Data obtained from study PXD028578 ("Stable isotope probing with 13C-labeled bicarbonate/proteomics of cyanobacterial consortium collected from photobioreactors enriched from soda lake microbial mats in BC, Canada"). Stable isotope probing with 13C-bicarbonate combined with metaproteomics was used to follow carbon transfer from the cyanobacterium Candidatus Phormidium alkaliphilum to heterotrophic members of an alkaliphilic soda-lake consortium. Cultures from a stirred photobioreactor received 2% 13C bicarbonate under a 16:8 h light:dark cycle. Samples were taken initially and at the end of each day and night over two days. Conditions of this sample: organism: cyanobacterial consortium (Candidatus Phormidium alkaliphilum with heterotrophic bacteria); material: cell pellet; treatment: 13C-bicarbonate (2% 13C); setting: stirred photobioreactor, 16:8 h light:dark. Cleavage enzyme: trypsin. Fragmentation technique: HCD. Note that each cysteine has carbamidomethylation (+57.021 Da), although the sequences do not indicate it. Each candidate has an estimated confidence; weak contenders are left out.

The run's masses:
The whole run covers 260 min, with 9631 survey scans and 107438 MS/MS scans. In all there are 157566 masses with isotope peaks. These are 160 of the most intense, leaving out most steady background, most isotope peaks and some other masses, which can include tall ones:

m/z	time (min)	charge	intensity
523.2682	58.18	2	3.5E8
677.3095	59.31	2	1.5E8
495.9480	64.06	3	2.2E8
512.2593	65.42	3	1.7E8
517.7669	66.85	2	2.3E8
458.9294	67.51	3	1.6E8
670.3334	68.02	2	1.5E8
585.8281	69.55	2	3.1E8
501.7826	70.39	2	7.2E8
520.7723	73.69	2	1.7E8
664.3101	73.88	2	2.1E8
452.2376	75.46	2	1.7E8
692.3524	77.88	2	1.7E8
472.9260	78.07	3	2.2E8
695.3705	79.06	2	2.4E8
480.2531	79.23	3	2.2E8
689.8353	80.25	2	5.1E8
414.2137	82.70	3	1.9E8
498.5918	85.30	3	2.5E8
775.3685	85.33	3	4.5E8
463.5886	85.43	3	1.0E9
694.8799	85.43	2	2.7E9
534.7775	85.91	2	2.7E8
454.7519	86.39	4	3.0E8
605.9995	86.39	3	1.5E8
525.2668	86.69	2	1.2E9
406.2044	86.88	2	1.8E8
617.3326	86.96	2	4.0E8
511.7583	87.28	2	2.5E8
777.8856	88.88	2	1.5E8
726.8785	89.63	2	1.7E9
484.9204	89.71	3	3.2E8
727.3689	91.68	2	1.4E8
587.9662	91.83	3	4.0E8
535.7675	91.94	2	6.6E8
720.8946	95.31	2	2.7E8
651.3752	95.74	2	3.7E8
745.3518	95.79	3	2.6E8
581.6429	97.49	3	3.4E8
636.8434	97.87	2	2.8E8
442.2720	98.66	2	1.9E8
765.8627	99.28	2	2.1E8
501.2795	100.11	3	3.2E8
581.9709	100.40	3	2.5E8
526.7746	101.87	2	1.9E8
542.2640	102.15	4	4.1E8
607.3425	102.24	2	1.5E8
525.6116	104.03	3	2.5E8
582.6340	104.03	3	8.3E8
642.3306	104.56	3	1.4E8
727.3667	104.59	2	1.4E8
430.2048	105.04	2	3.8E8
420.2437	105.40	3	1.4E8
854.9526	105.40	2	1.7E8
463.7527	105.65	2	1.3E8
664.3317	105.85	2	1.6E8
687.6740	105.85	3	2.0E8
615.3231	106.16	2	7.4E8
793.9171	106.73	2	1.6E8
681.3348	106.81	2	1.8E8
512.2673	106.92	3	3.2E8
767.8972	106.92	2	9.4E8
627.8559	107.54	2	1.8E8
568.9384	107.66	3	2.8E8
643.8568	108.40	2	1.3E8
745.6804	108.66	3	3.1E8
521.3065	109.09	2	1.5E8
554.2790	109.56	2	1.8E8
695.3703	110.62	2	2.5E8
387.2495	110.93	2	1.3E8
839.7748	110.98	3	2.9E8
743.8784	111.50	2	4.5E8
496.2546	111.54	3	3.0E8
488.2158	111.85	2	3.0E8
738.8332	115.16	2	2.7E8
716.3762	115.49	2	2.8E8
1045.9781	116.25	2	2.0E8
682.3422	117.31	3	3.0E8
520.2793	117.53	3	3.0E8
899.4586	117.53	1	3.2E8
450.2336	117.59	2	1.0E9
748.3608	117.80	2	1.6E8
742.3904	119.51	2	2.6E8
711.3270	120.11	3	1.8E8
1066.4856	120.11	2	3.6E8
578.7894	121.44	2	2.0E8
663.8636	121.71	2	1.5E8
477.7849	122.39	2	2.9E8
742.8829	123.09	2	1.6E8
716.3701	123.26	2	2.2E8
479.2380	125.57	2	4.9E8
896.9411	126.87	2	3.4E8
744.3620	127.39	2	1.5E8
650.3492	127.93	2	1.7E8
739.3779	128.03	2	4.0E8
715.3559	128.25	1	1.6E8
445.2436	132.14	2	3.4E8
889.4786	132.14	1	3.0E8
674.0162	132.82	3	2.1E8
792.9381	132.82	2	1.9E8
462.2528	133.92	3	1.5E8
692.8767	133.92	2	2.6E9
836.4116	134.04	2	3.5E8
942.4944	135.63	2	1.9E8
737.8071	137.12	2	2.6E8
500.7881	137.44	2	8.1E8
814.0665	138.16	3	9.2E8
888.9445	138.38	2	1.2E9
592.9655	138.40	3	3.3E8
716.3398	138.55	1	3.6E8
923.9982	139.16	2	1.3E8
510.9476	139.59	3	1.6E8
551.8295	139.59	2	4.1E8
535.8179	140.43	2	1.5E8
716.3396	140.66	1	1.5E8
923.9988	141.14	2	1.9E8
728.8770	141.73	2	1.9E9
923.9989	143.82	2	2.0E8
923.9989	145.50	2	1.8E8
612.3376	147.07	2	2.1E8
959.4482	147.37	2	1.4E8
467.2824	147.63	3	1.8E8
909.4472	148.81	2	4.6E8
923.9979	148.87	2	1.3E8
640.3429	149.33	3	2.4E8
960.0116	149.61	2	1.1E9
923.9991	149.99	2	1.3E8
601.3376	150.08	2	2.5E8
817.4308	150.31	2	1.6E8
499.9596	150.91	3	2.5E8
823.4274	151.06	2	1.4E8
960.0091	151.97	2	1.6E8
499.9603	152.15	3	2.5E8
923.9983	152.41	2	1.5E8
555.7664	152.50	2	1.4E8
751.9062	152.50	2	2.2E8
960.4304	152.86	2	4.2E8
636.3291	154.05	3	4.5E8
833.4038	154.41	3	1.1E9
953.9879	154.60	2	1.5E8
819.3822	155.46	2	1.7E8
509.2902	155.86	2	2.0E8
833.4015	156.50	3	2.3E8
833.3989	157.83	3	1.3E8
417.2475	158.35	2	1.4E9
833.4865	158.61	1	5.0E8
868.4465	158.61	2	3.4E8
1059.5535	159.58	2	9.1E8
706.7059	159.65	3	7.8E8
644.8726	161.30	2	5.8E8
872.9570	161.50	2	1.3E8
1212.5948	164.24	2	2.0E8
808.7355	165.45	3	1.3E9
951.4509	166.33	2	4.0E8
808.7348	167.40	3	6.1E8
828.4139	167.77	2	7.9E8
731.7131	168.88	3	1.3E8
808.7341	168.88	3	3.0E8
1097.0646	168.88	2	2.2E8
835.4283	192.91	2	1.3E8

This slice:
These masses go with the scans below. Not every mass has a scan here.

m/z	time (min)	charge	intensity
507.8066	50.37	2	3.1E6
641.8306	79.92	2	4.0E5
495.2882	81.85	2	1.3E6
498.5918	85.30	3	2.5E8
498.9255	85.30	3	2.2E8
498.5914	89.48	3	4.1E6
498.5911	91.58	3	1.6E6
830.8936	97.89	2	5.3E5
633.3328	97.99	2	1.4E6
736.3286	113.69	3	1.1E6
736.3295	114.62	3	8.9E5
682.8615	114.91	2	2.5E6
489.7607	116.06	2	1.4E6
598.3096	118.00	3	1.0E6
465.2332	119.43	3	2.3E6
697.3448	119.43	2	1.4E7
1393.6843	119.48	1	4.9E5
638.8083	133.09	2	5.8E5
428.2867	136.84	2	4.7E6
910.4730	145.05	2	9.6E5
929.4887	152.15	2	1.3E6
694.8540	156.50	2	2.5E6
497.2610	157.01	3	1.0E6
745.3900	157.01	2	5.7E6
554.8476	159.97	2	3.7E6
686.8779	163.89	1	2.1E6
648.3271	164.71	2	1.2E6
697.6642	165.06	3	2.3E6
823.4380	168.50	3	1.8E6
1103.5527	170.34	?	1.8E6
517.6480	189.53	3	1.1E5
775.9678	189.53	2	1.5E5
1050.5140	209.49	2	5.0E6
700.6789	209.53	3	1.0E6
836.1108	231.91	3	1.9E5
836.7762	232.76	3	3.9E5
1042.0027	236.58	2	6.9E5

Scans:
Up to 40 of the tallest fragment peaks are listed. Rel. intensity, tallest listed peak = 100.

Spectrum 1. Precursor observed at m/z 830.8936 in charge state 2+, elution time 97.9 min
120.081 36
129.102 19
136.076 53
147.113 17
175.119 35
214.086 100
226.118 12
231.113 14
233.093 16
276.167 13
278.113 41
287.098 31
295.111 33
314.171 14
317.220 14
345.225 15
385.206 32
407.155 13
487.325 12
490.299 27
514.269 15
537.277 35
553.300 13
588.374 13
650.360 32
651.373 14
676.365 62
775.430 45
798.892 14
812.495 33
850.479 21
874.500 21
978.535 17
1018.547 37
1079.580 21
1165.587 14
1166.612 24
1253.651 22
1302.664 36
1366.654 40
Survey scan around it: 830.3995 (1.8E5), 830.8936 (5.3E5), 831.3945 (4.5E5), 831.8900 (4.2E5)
Ranking:
1. FM[Oxidation]GGSM[Oxidation]GSVVGETLTR	90%
Peak labels:
120.081	imm. F
175.119	y1
231.113	b2-CH4SO
276.167	y2
295.111	b2
385.206	int. VVGE
490.299	y4
676.365	y6
775.430	y7
798.892	precursor-CH4SO(2+)
874.500	y8
1018.547	y10
1165.587	y11
1302.664	y14-CH4SO
1366.654	y14

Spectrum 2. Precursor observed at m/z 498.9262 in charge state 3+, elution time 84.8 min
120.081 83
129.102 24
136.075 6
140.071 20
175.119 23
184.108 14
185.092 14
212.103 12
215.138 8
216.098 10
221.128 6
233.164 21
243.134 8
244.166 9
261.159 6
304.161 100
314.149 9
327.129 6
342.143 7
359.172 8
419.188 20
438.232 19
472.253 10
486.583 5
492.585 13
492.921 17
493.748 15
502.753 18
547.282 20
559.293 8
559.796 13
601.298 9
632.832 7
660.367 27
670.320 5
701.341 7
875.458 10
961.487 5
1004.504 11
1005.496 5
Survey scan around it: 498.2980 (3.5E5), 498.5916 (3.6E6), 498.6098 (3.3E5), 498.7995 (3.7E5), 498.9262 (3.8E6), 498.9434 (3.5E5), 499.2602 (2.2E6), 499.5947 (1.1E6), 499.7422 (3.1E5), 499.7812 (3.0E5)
Ranking:
1. QTRERFGLEMAR via the M+1 peak	55%
Peak labels:
120.081	imm. F
175.119	y1
212.103	b2-H2O
438.232	b7(2+)
492.585	precursor-H2O(3+)
492.921	precursor-NH3(3+)
559.293	b9(2+)
559.796	b9(2+) 13C
632.832	y10(2+)
875.458	b7
961.487	y8-H2O

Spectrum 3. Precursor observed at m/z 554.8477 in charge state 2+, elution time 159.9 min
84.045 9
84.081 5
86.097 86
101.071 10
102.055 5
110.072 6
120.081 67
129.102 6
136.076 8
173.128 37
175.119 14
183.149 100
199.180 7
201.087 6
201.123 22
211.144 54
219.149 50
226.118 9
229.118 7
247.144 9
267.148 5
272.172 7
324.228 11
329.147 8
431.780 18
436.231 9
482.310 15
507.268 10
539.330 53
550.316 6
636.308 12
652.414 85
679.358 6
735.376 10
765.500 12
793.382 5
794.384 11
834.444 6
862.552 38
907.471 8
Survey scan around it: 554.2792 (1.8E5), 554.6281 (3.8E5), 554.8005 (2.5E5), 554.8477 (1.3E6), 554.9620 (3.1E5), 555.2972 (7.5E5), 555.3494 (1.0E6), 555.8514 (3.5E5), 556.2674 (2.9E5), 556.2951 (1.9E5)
Ranking:
1. FVPILGPIPR	99%
Peak labels:
86.097	imm. L/I
120.081	imm. F
175.119	y1
183.149	int. PI-CO
211.144	int. PI
219.149	a2
247.144	b2
272.172	y2
324.228	int. PIL
431.780	y8(2+)
482.310	y4
539.330	y5
652.414	y6
765.500	y7
862.552	y8

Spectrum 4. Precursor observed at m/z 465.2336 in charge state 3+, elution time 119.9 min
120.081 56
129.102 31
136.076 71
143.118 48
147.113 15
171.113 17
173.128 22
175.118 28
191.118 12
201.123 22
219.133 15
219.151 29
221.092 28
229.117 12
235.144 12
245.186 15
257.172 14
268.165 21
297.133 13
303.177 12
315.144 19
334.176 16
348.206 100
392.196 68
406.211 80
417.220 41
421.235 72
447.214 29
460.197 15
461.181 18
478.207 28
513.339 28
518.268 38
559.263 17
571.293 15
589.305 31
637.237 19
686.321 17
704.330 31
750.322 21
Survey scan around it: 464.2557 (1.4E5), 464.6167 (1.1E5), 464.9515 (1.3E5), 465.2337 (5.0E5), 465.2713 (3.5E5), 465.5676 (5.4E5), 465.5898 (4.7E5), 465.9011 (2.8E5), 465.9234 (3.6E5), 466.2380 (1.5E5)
Ranking:
1. QWYVIDATNQR	99%
Peak labels:
136.076	imm. Y
175.118	y1
297.133	b2-H2O
303.177	y2
315.144	b2
417.220	y3
460.197	b3-H2O
461.181	b3-NH3
478.207	b3
518.268	y4
559.263	b4-H2O
571.293	y5-H2O
589.305	y5
686.321	y6-H2O
704.330	y6

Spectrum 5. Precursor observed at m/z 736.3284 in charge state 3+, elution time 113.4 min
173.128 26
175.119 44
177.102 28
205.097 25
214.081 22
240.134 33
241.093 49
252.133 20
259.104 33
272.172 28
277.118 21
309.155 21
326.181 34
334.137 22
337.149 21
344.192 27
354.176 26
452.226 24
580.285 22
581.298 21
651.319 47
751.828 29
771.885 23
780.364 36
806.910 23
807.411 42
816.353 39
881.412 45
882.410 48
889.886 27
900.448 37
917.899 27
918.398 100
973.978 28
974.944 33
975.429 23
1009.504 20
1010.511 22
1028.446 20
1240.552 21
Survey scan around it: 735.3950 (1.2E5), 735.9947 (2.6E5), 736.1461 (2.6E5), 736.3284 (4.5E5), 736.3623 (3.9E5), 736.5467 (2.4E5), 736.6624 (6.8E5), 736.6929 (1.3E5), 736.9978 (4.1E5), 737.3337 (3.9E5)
Ranking:
1. GGGSLGFEFDDDKTEAQYNR via the M+1 peak	90%
Peak labels:
175.119	y1
241.093	b4-H2O
259.104	b4
334.137	int. GFE
354.176	b5-H2O
452.226	y3
580.285	y4
651.319	y5
780.364	y6
881.412	y7
882.410	y7 13C
917.899	y15(2+)
918.398	y15(2+) 13C
1009.504	y8
1010.511	y8 13C

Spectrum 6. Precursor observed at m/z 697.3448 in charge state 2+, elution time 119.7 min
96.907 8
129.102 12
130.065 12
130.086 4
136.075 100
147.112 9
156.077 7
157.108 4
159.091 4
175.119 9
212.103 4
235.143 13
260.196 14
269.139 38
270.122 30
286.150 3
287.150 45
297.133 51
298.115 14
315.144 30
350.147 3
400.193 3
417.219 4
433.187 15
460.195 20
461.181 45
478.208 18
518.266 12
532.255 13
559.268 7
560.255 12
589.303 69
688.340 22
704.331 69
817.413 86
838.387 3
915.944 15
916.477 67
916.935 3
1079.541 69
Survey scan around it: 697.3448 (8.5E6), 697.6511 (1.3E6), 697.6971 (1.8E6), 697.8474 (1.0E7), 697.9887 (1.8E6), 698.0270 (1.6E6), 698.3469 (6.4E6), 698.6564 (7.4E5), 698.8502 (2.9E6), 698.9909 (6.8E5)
The same neutral mass as scan 4, at another charge and at about the same time. Shared peaks include that scan's b2, b3, y1, y3, y4, y5 and y6.
Ranking:
1. QWYVIDATNQR	99%
Peak labels:
136.075	imm. Y
157.108	y1-H2O
159.091	imm. W
175.119	y1
286.150	y2-NH3
287.150	a2
297.133	b2-H2O
298.115	b2-NH3
315.144	b2
350.147	int. WY
400.193	y3-NH3
417.219	y3
460.195	b3-H2O
461.181	b3-NH3
478.208	b3
518.266	y4
559.268	b4-H2O
589.303	y5
688.340	precursor-H2O(2+)
704.331	y6
817.413	y7
916.477	y8
1079.541	y9

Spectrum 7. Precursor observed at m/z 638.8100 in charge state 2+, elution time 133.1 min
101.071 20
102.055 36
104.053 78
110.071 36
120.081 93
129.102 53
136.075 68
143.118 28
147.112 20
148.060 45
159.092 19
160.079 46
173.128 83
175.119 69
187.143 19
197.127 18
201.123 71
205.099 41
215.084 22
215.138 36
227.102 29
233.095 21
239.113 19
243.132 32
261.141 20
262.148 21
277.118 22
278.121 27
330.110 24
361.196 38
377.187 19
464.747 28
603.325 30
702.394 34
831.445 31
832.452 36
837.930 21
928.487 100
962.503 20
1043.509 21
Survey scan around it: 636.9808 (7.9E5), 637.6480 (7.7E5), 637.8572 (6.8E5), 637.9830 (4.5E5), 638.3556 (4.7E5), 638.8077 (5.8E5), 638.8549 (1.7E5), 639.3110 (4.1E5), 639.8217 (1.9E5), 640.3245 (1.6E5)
Ranking:
1. MTDPEVLEWR via the M+1 peak	99%
Peak labels:
102.055	imm. E
104.053	imm. M
159.092	imm. W
175.119	y1
205.099	a2
215.084	b2-H2O
233.095	b2
330.110	b3-H2O
361.196	y2
464.747	y7(2+)
603.325	y4
702.394	y5
831.445	y6
832.452	y6 13C
928.487	y7
1043.509	y8

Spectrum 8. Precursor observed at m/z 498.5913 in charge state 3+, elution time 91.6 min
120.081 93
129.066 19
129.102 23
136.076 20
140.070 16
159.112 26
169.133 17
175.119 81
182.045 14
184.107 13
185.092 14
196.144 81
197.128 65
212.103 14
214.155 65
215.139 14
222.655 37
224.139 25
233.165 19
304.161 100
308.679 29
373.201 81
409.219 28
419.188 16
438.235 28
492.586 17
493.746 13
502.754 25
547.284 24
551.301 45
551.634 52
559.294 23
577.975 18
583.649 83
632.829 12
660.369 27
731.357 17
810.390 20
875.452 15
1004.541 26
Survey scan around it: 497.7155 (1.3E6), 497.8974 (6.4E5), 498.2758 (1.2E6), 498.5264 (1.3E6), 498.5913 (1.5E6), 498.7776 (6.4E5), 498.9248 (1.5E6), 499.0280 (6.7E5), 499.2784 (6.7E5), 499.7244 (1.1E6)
Ranking:
1. QTRERFGLEMAR	55%
Peak labels:
120.081	imm. F
175.119	y1
212.103	b2-H2O
438.235	b7(2+)
492.586	precursor-H2O(3+)
559.294	b9(2+)
632.829	y10(2+)
875.452	b7

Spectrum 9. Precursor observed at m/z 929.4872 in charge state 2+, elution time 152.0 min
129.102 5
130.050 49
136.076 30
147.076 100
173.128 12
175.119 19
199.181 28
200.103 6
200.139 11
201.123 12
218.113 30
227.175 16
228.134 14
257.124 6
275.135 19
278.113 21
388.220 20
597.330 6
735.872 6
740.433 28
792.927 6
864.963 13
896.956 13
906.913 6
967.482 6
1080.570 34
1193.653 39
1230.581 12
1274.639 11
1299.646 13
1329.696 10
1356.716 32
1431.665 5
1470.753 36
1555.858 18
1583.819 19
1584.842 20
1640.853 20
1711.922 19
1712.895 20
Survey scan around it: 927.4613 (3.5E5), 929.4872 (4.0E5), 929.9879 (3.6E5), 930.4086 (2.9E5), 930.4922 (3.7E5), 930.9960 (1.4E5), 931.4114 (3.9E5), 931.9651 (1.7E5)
Ranking:
1. ILEEVRPNEIYNLGAQ	99%
Peak labels:
130.050	y1-NH3
136.076	imm. Y
147.076	y1
199.181	a2
200.103	y2-H2O
200.139	int. NL-CO
218.113	y2
227.175	b2
228.134	int. NL
257.124	y3-H2O
275.135	y3
278.113	int. YN
388.220	y4
597.330	b10(2+)
735.872	b12(2+)
740.433	b6
1080.570	b9
1193.653	b10
1274.639	y11
1356.716	b11
1470.753	b12
1583.819	b13
1640.853	b14
1711.922	b15

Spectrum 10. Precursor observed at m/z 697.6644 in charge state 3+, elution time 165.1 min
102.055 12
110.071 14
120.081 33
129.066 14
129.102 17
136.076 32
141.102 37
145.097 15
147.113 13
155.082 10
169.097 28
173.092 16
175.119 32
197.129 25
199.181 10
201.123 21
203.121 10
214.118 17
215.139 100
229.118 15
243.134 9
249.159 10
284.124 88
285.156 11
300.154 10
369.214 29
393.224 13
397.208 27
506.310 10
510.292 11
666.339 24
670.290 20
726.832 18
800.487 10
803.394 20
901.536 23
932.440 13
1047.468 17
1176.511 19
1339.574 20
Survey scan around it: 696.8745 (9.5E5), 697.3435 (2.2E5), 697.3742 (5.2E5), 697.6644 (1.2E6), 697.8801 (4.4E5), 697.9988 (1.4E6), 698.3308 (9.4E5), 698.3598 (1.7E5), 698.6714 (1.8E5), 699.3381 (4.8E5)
Ranking:
1. EIPADILYEDEHCLAFR	99%
Peak labels:
102.055	a1
110.071	imm. H
120.081	imm. F
136.076	imm. Y
141.102	int. PA-CO
169.097	int. PA
175.119	y1
201.123	int. DI-CO
215.139	a2
229.118	int. DI
243.134	b2
284.124	int. PAD
300.154	int. ADI
393.224	y3
397.208	int. IPAD
506.310	y4
510.292	int. PADIL
666.339	y5
670.290	y10(2+)
726.832	y11(2+)
803.394	y6
932.440	y7
1047.468	y8
1176.511	y9
1339.574	y10

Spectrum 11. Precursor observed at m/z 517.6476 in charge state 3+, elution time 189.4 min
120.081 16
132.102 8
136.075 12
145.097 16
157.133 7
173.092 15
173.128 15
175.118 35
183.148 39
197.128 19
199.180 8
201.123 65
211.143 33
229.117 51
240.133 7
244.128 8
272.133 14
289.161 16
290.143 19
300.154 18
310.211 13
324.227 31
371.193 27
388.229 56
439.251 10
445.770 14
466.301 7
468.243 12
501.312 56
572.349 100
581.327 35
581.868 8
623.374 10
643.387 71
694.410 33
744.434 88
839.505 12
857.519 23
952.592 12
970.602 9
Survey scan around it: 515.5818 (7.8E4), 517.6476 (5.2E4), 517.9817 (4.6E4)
Ranking:
1. VEAAPILLTAALVNR	99%
Peak labels:
145.097	int. TA-CO
173.092	int. TA
175.118	y1
183.148	int. PI-CO
201.123	a2
211.143	int. PI
229.117	b2
240.133	int. AAP
244.128	int. TAA
272.133	y2-NH3
289.161	y2
300.154	b3
324.227	int. PIL
371.193	b4
388.229	y3
468.243	b5
501.312	y4
572.349	y5
581.327	b6
581.868	y11-H2O(2+)
643.387	y6
694.410	b7
744.434	y7
839.505	y8-H2O
857.519	y8
952.592	y9-H2O
970.602	y9

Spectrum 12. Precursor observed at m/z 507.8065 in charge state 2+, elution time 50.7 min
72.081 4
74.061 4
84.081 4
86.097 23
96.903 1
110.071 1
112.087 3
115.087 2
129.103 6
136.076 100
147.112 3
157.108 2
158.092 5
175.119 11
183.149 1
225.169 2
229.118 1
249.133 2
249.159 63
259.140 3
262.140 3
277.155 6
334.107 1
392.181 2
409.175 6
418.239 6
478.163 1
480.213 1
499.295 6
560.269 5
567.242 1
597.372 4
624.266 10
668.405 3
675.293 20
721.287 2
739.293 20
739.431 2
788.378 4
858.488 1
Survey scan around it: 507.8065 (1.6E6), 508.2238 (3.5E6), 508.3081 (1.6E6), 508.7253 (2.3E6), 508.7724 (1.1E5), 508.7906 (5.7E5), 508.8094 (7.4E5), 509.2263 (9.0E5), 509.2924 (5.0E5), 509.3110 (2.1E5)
Ranking:
1. RLVVEAATR	98%
Peak labels:
72.081	imm. V
74.061	imm. T
86.097	imm. L/I
112.087	imm. R-NH3
157.108	y1-H2O
158.092	y1-NH3
175.119	y1
259.140	y2-NH3
418.239	y4
499.295	precursor-NH3(2+)
597.372	b5
668.405	b6
858.488	y8
Probably co-isolated: YLDGSAM[Oxidation]DK (2+), giving y1 147.112, y2 262.140, b2 277.155, b3 392.181, y3 409.175, y4 480.213, y5 567.242, y6 624.266, y7 739.293

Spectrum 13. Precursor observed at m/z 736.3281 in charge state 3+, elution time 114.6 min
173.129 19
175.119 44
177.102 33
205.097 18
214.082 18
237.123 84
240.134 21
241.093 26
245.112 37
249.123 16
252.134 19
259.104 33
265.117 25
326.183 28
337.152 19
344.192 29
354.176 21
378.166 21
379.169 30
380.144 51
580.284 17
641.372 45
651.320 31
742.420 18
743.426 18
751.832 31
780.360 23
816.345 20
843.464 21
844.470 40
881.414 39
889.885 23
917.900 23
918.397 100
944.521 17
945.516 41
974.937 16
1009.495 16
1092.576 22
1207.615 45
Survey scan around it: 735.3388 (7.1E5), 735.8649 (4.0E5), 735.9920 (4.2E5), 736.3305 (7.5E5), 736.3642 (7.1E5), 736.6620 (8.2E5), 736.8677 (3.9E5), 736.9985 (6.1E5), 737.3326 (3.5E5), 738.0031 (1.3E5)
Ranking:
1. GGGSLGFEFDDDKTEAQYNR via the M+1 peak	90%
Peak labels:
175.119	y1
241.093	b4-H2O
259.104	b4
354.176	b5-H2O
580.284	y4
651.320	y5
780.360	y6
881.414	y7
917.900	y15(2+)
918.397	y15(2+) 13C
1009.495	y8

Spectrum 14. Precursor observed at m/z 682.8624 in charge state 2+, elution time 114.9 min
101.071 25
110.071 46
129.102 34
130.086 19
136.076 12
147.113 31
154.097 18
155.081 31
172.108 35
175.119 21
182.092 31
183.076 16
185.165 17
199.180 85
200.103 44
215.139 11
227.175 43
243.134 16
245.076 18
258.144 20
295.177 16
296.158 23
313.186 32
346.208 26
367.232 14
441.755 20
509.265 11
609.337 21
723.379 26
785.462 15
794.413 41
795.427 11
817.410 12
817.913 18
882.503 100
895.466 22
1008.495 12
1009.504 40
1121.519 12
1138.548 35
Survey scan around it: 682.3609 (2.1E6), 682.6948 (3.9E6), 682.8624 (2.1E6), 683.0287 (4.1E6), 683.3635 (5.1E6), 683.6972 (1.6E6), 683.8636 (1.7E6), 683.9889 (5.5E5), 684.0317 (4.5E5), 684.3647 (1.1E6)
Ranking:
1. LLENTANSSFLR	99%
Peak labels:
175.119	y1
199.180	a2
227.175	b2
609.337	y5
723.379	y6
794.413	y7
895.466	y8
1009.504	y9
1121.519	y10-NH3
1138.548	y10

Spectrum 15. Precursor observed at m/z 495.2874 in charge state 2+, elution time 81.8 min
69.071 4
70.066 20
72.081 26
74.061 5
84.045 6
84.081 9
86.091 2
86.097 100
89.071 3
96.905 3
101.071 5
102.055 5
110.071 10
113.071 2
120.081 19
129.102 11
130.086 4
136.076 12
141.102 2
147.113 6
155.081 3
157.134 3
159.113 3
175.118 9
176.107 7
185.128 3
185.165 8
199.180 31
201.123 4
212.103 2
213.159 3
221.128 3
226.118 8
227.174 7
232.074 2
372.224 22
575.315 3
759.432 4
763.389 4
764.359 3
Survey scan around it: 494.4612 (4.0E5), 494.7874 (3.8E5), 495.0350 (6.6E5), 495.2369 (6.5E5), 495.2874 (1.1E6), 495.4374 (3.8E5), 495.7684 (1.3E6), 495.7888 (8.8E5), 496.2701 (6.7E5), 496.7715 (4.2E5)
Ranking: no confident match

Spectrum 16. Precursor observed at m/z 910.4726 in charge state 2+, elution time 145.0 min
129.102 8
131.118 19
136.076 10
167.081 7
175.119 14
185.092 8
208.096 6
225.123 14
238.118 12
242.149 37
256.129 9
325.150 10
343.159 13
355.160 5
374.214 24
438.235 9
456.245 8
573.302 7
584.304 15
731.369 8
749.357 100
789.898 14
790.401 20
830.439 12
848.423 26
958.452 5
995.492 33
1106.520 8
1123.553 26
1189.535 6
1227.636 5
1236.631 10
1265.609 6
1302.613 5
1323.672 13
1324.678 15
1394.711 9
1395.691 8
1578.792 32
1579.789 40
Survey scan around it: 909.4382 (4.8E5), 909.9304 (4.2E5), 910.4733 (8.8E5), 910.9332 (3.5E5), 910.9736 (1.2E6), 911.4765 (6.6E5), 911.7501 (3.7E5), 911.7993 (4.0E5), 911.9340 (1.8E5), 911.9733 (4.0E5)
Ranking:
1. LQPSASLQFVPYDAQR	99%
Peak labels:
136.076	imm. Y
167.081	int. PS-H2O
175.119	y1
185.092	int. PS
225.123	b2-NH3
238.118	int. PSA-H2O
242.149	b2
256.129	int. PSA
343.159	int. PSAS
374.214	y3
456.245	int. PSASL
584.304	b6
749.357	y6
789.898	y14(2+)
790.401	y14(2+) 13C
848.423	y7
995.492	y8
1106.520	y9-NH3
1123.553	y9
1236.631	y10
1323.672	y11
1324.678	y11 13C
1394.711	y12
1578.792	y14
1579.789	y14 13C

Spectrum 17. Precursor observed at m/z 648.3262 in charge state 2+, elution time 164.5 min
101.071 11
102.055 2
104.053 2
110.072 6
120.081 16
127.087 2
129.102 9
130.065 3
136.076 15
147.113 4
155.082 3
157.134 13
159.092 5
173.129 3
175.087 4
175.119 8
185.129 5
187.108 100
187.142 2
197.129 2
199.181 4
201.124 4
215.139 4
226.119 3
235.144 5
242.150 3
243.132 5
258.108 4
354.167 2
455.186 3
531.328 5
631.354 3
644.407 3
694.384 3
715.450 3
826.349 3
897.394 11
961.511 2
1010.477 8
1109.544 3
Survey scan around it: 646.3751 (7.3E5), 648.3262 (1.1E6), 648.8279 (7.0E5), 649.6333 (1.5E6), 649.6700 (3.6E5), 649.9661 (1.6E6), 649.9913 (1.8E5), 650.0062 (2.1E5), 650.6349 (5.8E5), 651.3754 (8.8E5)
Ranking:
1. WMHLEEALVPA	99%
Peak labels:
102.055	imm. E
104.053	imm. M
110.072	imm. H
157.134	int. AL-CO
159.092	imm. W
185.129	int. AL
187.108	y2
197.129	int. VP
215.139	int. LE-CO
243.132	int. LE
455.186	b3
826.349	b6
897.394	b7
1010.477	b8
1109.544	b9

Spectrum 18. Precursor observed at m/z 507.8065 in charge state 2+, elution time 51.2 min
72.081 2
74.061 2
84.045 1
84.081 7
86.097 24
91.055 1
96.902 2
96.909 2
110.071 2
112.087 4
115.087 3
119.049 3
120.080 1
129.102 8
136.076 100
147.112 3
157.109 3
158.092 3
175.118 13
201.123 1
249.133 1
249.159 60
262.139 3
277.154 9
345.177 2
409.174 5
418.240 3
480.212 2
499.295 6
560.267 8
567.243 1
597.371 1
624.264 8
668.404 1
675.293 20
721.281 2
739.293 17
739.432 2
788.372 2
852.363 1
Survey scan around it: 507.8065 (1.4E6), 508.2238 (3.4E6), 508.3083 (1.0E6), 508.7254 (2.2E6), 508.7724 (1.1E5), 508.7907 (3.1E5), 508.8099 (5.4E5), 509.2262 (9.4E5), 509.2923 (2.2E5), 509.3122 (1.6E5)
The same precursor as scan 12. Recurring here: scan 12's b5, b6, y1 and y4.
Ranking:
1. RLVVEAATR	99%
Peak labels:
72.081	imm. V
74.061	imm. T
84.045	imm. E-H2O
86.097	imm. L/I
112.087	imm. R-NH3
157.109	y1-H2O
158.092	y1-NH3
175.118	y1
418.240	y4
499.295	precursor-NH3(2+)
597.371	b5
668.404	b6
Probably co-isolated: YLDGSAM[Oxidation]DK (2+), giving y1 147.112, y2 262.139, b2 277.154, y3 409.174, y4 480.212, y5 567.243, y6 624.264, y7 739.293

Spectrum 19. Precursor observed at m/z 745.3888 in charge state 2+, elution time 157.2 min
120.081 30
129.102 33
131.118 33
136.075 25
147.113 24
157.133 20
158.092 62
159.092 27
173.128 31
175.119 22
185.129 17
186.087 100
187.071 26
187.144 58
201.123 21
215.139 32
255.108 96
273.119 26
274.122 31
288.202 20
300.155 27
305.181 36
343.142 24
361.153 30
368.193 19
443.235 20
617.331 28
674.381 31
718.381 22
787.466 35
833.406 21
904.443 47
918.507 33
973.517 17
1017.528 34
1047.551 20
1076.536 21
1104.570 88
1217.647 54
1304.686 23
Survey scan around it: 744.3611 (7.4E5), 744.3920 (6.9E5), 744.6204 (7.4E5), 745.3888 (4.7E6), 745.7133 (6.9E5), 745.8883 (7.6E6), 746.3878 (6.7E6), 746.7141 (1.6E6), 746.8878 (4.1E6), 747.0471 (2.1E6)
Ranking:
1. NASLGEMIQQLSAK	99%
Peak labels:
129.102	y1-H2O
147.113	y1
158.092	a2
186.087	b2
187.071	int. GE
201.123	y2-NH3
255.108	b3-H2O
273.119	b3
300.155	int. LGE
305.181	y3
368.193	b4-H2O
674.381	y6
787.466	y7
918.507	y8
1047.551	y9
1104.570	y10
1217.647	y11
1304.686	y12
Probably co-isolated: LCSLLADTPLMEK (2+), giving b2 274.122, b3 361.153, y5 617.331, y6 718.381, y7 833.406, y8 904.443, y9 1017.528

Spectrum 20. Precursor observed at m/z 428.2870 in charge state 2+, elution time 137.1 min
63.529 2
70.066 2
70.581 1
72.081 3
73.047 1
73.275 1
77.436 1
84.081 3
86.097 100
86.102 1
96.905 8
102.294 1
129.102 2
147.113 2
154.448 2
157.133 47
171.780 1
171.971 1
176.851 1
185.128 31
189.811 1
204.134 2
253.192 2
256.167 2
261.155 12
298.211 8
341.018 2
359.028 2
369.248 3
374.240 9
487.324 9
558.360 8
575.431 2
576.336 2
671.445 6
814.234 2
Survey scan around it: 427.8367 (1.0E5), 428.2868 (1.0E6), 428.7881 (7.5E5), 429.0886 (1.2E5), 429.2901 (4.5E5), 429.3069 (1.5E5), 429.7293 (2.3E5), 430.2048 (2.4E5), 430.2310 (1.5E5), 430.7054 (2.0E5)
Ranking:
1. LALALLGGK	99%
Peak labels:
84.081	imm. K-NH3
86.097	imm. L/I
129.102	y1-H2O
147.113	y1
157.133	a2
185.128	b2
204.134	y2
256.167	int. ALA
261.155	y3
298.211	b3
369.248	b4
374.240	y4
487.324	y5
558.360	y6
671.445	y7

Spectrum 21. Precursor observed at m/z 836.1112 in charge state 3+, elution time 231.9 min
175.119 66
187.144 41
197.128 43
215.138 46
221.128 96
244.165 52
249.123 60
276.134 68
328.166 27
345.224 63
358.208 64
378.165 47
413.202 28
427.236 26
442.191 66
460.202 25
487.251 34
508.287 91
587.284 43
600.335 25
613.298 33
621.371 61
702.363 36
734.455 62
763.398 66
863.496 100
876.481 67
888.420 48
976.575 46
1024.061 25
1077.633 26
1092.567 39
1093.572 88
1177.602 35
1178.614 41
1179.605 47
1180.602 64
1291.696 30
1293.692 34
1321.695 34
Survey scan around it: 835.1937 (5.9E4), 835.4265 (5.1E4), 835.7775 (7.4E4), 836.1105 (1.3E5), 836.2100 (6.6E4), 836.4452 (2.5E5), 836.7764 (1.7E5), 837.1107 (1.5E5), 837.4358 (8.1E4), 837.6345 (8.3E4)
Ranking:
1. ETGATPPAYITILDSVIYLENPK via the M+1 peak	90%
Peak labels:
244.165	y2
358.208	y3
442.191	b5-H2O
460.202	b5
487.251	y4
600.335	y5
763.398	y6
876.481	y7
1177.602	y10
1178.614	y10 13C

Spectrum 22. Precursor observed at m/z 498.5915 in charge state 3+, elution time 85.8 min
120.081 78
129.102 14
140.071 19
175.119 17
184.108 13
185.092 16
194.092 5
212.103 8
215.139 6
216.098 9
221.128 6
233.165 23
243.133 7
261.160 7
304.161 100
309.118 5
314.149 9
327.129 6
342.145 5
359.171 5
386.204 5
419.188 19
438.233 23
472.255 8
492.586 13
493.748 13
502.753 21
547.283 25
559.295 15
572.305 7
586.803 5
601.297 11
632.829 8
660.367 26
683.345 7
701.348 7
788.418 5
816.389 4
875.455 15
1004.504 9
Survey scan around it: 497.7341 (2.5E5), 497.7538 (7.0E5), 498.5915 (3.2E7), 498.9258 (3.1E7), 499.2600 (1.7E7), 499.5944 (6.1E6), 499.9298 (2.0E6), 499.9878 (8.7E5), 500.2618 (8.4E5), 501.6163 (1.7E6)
Ranking:
1. QTRERFGLEMAR	55%
Peak labels:
120.081	imm. F
175.119	y1
212.103	b2-H2O
438.233	b7(2+)
492.586	precursor-H2O(3+)
559.295	b9(2+)
632.829	y10(2+)
683.345	y11(2+)
875.455	b7

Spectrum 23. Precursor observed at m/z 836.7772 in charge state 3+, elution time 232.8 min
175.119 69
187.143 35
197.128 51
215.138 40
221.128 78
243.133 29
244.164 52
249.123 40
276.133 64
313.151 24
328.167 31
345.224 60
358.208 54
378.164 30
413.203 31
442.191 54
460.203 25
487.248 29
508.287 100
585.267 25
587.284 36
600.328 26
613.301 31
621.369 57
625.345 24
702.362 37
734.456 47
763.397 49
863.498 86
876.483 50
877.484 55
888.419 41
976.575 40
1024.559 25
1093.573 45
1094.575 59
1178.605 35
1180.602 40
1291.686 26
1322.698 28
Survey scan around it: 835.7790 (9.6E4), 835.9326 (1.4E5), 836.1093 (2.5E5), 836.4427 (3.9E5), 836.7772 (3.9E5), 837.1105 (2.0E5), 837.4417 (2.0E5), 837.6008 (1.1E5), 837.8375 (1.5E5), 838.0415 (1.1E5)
Ranking:
1. ETGATPPAYITILDSVIYLENPK via the M+3 peak	90%
Peak labels:
244.164	y2
358.208	y3
442.191	b5-H2O
460.203	b5
487.248	y4
600.328	y5
763.397	y6
876.483	y7
877.484	y7 13C
888.419	b9

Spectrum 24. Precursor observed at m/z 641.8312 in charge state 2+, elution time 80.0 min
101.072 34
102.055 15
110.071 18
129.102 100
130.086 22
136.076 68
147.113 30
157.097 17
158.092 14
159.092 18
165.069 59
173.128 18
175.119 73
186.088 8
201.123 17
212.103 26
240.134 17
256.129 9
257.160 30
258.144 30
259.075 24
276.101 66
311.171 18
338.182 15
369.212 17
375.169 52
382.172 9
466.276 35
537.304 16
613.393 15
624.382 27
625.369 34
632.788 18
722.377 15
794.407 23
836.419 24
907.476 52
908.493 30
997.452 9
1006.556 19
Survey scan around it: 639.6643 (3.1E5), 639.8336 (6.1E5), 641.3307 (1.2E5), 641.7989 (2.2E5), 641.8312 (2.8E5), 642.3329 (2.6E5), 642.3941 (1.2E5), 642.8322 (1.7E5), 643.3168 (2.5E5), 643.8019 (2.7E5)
Ranking:
1. M[Oxidation]QVIQEYVQK via the M+1 peak	99%
Peak labels:
101.072	imm. Q
102.055	imm. E
129.102	y1-H2O
130.086	y1-NH3
136.076	imm. Y
147.113	y1
212.103	b2-CH4SO
257.160	y2-H2O
258.144	y2-NH3
259.075	b2-NH3
276.101	b2
311.171	b3-CH4SO
375.169	b3
537.304	y4
794.407	y6
1006.556	y8

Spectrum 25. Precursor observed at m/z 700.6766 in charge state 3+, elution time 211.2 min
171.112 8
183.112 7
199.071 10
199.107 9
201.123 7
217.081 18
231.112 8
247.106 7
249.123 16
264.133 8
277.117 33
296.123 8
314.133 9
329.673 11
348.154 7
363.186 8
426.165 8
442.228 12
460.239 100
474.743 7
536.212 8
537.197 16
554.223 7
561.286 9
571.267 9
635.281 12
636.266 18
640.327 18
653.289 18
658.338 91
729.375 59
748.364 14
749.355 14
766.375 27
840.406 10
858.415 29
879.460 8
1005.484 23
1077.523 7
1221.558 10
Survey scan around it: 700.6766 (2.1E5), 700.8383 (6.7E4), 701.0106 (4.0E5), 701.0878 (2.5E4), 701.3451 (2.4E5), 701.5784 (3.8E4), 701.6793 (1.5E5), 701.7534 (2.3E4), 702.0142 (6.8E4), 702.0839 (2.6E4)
Ranking:
1. QYFDVLLSEFEAPTPSEK	99%
Peak labels:
171.112	int. PT-CO
183.112	int. LS-H2O
199.071	int. SE-H2O
199.107	int. PT
201.123	int. LS
217.081	int. SE
249.123	int. EF-CO
264.133	a2
277.117	int. EF
296.123	int. PSE-H2O
314.133	int. PSE
329.673	y6(2+)
348.154	int. FEA
363.186	y3
426.165	int. YFD
442.228	y4-H2O
460.239	y4
536.212	b4-H2O
537.197	b4-NH3
554.223	b4
561.286	y5
635.281	b5-H2O
636.266	b5-NH3
640.327	y6-H2O
653.289	b5
658.338	y6
729.375	y7
748.364	b6-H2O
749.355	b6-NH3
766.375	b6
840.406	y8-H2O
858.415	y8
879.460	b7
1005.484	y9
1077.523	b9-H2O
1221.558	y11

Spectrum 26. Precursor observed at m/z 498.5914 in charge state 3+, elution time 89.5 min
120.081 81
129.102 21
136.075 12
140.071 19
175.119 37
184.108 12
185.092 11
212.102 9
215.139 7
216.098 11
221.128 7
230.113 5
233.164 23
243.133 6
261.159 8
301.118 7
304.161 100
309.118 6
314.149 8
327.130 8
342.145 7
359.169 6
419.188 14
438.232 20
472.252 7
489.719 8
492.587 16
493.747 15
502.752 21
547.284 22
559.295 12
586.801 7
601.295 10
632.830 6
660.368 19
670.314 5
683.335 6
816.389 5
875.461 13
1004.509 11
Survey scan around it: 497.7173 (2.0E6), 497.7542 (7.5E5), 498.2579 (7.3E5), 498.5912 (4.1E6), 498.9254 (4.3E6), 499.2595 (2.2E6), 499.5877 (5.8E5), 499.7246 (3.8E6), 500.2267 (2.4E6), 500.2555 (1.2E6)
Ranking:
1. QTRERFGLEMAR	30%
Peak labels:
120.081	imm. F
175.119	y1
212.102	b2-H2O
230.113	b2
438.232	b7(2+)
492.587	precursor-H2O(3+)
559.295	b9(2+)
632.830	y10(2+)
875.461	b7

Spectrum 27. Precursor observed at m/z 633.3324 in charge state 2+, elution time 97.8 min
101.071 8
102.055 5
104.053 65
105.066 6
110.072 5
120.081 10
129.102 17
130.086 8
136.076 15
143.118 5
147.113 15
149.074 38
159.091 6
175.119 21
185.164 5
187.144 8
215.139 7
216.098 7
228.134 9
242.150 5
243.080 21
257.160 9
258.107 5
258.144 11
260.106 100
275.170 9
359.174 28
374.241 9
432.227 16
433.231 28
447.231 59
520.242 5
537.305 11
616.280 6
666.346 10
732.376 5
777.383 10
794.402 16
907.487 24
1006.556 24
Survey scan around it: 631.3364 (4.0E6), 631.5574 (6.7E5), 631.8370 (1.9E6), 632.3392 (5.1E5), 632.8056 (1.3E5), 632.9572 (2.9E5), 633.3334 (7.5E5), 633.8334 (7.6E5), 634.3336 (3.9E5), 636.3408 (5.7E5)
Ranking:
1. MQVIQEYVQK	99%
Peak labels:
101.071	imm. Q
102.055	imm. E
104.053	imm. M
129.102	y1-H2O
130.086	y1-NH3
136.076	imm. Y
147.113	y1
228.134	int. QV
242.150	int. IQ
243.080	b2-NH3
257.160	y2-H2O
258.107	int. QE
258.144	y2-NH3
260.106	b2
275.170	y2
359.174	b3
374.241	y3
520.242	int. QEYV
537.305	y4
666.346	y5
777.383	y6-NH3
794.402	y6
907.487	y7
1006.556	y8

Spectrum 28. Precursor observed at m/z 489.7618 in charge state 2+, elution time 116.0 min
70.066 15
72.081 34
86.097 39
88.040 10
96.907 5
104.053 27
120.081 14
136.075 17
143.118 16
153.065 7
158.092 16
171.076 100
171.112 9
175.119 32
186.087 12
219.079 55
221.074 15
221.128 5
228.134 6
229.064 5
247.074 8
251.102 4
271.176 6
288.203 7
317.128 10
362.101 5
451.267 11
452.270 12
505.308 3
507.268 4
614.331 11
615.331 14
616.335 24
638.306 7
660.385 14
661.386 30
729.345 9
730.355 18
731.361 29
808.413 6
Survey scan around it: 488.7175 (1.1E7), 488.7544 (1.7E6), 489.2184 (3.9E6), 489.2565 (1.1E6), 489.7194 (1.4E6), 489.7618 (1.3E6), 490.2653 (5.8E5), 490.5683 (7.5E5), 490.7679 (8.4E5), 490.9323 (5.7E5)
Ranking:
1. VAGLMNAFR	99%
Peak labels:
72.081	imm. V
86.097	imm. L/I
104.053	imm. M
120.081	imm. F
143.118	a2
158.092	y1-NH3
171.112	b2
175.119	y1
228.134	b3
317.128	int. MNA
507.268	y4
638.306	y5
808.413	y7

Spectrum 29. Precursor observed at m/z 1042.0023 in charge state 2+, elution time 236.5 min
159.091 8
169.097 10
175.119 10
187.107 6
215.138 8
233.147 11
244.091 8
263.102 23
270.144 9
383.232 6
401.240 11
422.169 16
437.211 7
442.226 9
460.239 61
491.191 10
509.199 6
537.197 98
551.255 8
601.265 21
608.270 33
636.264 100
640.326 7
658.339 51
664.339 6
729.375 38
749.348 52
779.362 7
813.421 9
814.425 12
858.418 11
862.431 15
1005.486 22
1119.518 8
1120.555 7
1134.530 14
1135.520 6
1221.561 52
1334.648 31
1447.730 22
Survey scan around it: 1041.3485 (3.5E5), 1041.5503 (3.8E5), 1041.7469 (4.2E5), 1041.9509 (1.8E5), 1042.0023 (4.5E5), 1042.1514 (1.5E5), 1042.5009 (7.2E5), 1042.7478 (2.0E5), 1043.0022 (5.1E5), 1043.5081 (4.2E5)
Against scan 25, this peptide measures about 17.02 Da lighter. Shared peaks include that scan's y4, y6, y7, y8, y9 and y11. Moved by the same mass: that scan's b4 to 537.197, b5 to 636.264, b6 to 749.348, b7 to 862.431.
Ranking:
1. [Gln->pyro-Glu]-QYFDVLLSEFEAPTPSEK	99%
Peak labels:
169.097	int. AP
263.102	int. FD
270.144	int. APT
422.169	b3
442.226	y4-H2O
460.239	y4
509.199	a4
537.197	b4
608.270	a5
636.264	b5
640.326	y6-H2O
658.339	y6
729.375	y7
749.348	b6
858.418	y8
862.431	b7
1005.486	y9
1134.530	y10
1221.561	y11
1334.648	y12
1447.730	y13

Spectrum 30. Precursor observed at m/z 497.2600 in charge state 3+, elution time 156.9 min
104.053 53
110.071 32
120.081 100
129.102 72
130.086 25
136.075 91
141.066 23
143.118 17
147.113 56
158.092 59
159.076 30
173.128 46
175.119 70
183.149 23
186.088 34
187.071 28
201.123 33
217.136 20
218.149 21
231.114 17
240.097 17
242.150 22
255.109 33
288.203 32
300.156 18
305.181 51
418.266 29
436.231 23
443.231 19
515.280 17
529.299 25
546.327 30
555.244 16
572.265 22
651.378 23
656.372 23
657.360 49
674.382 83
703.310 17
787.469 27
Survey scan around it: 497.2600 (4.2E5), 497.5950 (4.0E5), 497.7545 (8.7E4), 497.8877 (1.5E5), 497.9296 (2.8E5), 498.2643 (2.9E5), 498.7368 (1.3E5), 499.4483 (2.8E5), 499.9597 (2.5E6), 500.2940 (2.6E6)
Same neutral mass as scan 19, at another charge and at about the same time. Recurring here: scan 19's b2, y1, y3, y6 and y7.
Ranking:
1. NASLGEMIQQLSAK	99%
Peak labels:
104.053	imm. M
129.102	y1-H2O
130.086	y1-NH3
141.066	int. AS-H2O
147.113	y1
158.092	a2
159.076	int. AS
186.088	b2
187.071	int. GE
201.123	y2-NH3
218.149	y2
242.150	int. IQ
255.109	b3-H2O
300.156	int. LGE
305.181	y3
418.266	y4
443.231	b5
515.280	y9-H2O(2+)
529.299	y5-NH3
546.327	y5
555.244	b6-NH3
572.265	b6
656.372	y6-H2O
657.360	y6-NH3
674.382	y6
703.310	b7
787.469	y7

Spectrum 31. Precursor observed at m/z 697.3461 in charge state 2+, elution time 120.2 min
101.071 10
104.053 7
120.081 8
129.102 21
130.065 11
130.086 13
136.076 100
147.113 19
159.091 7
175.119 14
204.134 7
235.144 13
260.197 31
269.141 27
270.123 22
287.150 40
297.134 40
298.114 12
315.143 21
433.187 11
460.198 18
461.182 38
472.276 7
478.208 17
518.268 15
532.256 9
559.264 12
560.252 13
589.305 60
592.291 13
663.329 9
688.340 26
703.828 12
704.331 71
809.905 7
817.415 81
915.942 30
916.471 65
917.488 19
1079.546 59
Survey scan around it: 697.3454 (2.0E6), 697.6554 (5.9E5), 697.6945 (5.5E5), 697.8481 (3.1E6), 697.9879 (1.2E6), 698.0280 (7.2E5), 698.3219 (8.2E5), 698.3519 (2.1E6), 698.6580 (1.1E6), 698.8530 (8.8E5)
The same neutral mass as scan 4, in a different charge state and at about the same time. Recurring here: that scan's b2, b3, y1, y4, y5 and y6.
Ranking:
1. QWYVIDATNQR	99%
Peak labels:
101.071	a1
136.076	imm. Y
159.091	imm. W
175.119	y1
287.150	a2
297.134	b2-H2O
315.143	b2
460.198	b3-H2O
461.182	b3-NH3
478.208	b3
518.268	y4
559.264	b4-H2O
560.252	b4-NH3
589.305	y5
688.340	precursor-H2O(2+)
704.331	y6
817.415	y7
1079.546	y9

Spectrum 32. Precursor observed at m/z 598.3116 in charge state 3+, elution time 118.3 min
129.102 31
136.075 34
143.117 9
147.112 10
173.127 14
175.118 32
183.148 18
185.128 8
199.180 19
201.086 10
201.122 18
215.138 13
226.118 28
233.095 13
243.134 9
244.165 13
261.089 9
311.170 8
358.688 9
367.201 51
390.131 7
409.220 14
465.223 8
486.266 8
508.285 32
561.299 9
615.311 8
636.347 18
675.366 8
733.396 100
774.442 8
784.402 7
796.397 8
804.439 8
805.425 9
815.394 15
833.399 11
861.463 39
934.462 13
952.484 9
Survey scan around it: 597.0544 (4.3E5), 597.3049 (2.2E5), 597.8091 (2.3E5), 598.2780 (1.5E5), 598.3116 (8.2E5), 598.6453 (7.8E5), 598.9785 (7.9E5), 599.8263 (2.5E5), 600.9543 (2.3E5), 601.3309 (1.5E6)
Ranking:
1. EFKVEAEVGAPQVAYR	99%
Peak labels:
136.075	imm. Y
175.118	y1
201.086	int. EA
226.118	int. PQ
358.688	y6-NH3(2+)
367.201	y6(2+)
409.220	y3
486.266	b4-H2O
508.285	y4
615.311	b5-H2O
636.347	y5
733.396	y6
804.439	y7
815.394	b7-H2O
833.399	b7
861.463	y8

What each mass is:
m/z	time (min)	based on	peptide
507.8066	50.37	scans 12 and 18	RLVVEAATR
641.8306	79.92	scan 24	M[Oxidation]QVIQEYVQK via the M+1 peak
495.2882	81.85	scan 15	no label
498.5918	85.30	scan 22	QTRERFGLEMAR (uncertain)
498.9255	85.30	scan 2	QTRERFGLEMAR via the M+1 peak (uncertain)
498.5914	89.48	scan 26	QTRERFGLEMAR (only a guess)
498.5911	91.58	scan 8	QTRERFGLEMAR (uncertain)
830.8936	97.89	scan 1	FM[Oxidation]GGSM[Oxidation]GSVVGETLTR
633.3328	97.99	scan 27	MQVIQEYVQK
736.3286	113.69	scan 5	GGGSLGFEFDDDKTEAQYNR via the M+1 peak
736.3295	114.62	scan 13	GGGSLGFEFDDDKTEAQYNR via the M+1 peak
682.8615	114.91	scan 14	LLENTANSSFLR
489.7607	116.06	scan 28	VAGLMNAFR
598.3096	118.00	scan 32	EFKVEAEVGAPQVAYR
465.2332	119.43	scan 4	QWYVIDATNQR
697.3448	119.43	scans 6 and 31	QWYVIDATNQR
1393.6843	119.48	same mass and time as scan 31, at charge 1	QWYVIDATNQR
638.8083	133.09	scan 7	MTDPEVLEWR via the M+1 peak
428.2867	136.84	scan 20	LALALLGGK
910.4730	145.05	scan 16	LQPSASLQFVPYDAQR
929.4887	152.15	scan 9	ILEEVRPNEIYNLGAQ
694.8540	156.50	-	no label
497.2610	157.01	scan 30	NASLGEMIQQLSAK
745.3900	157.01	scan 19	NASLGEMIQQLSAK
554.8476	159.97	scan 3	FVPILGPIPR
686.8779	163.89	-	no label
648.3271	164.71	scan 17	WMHLEEALVPA
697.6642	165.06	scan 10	EIPADILYEDEHCLAFR
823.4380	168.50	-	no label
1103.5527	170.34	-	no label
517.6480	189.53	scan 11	VEAAPILLTAALVNR
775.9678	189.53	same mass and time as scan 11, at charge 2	VEAAPILLTAALVNR
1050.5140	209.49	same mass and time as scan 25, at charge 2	QYFDVLLSEFEAPTPSEK
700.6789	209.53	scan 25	QYFDVLLSEFEAPTPSEK
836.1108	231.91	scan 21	ETGATPPAYITILDSVIYLENPK via the M+1 peak
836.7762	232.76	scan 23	ETGATPPAYITILDSVIYLENPK via the M+3 peak
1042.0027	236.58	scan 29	[Gln->pyro-Glu]-QYFDVLLSEFEAPTPSEK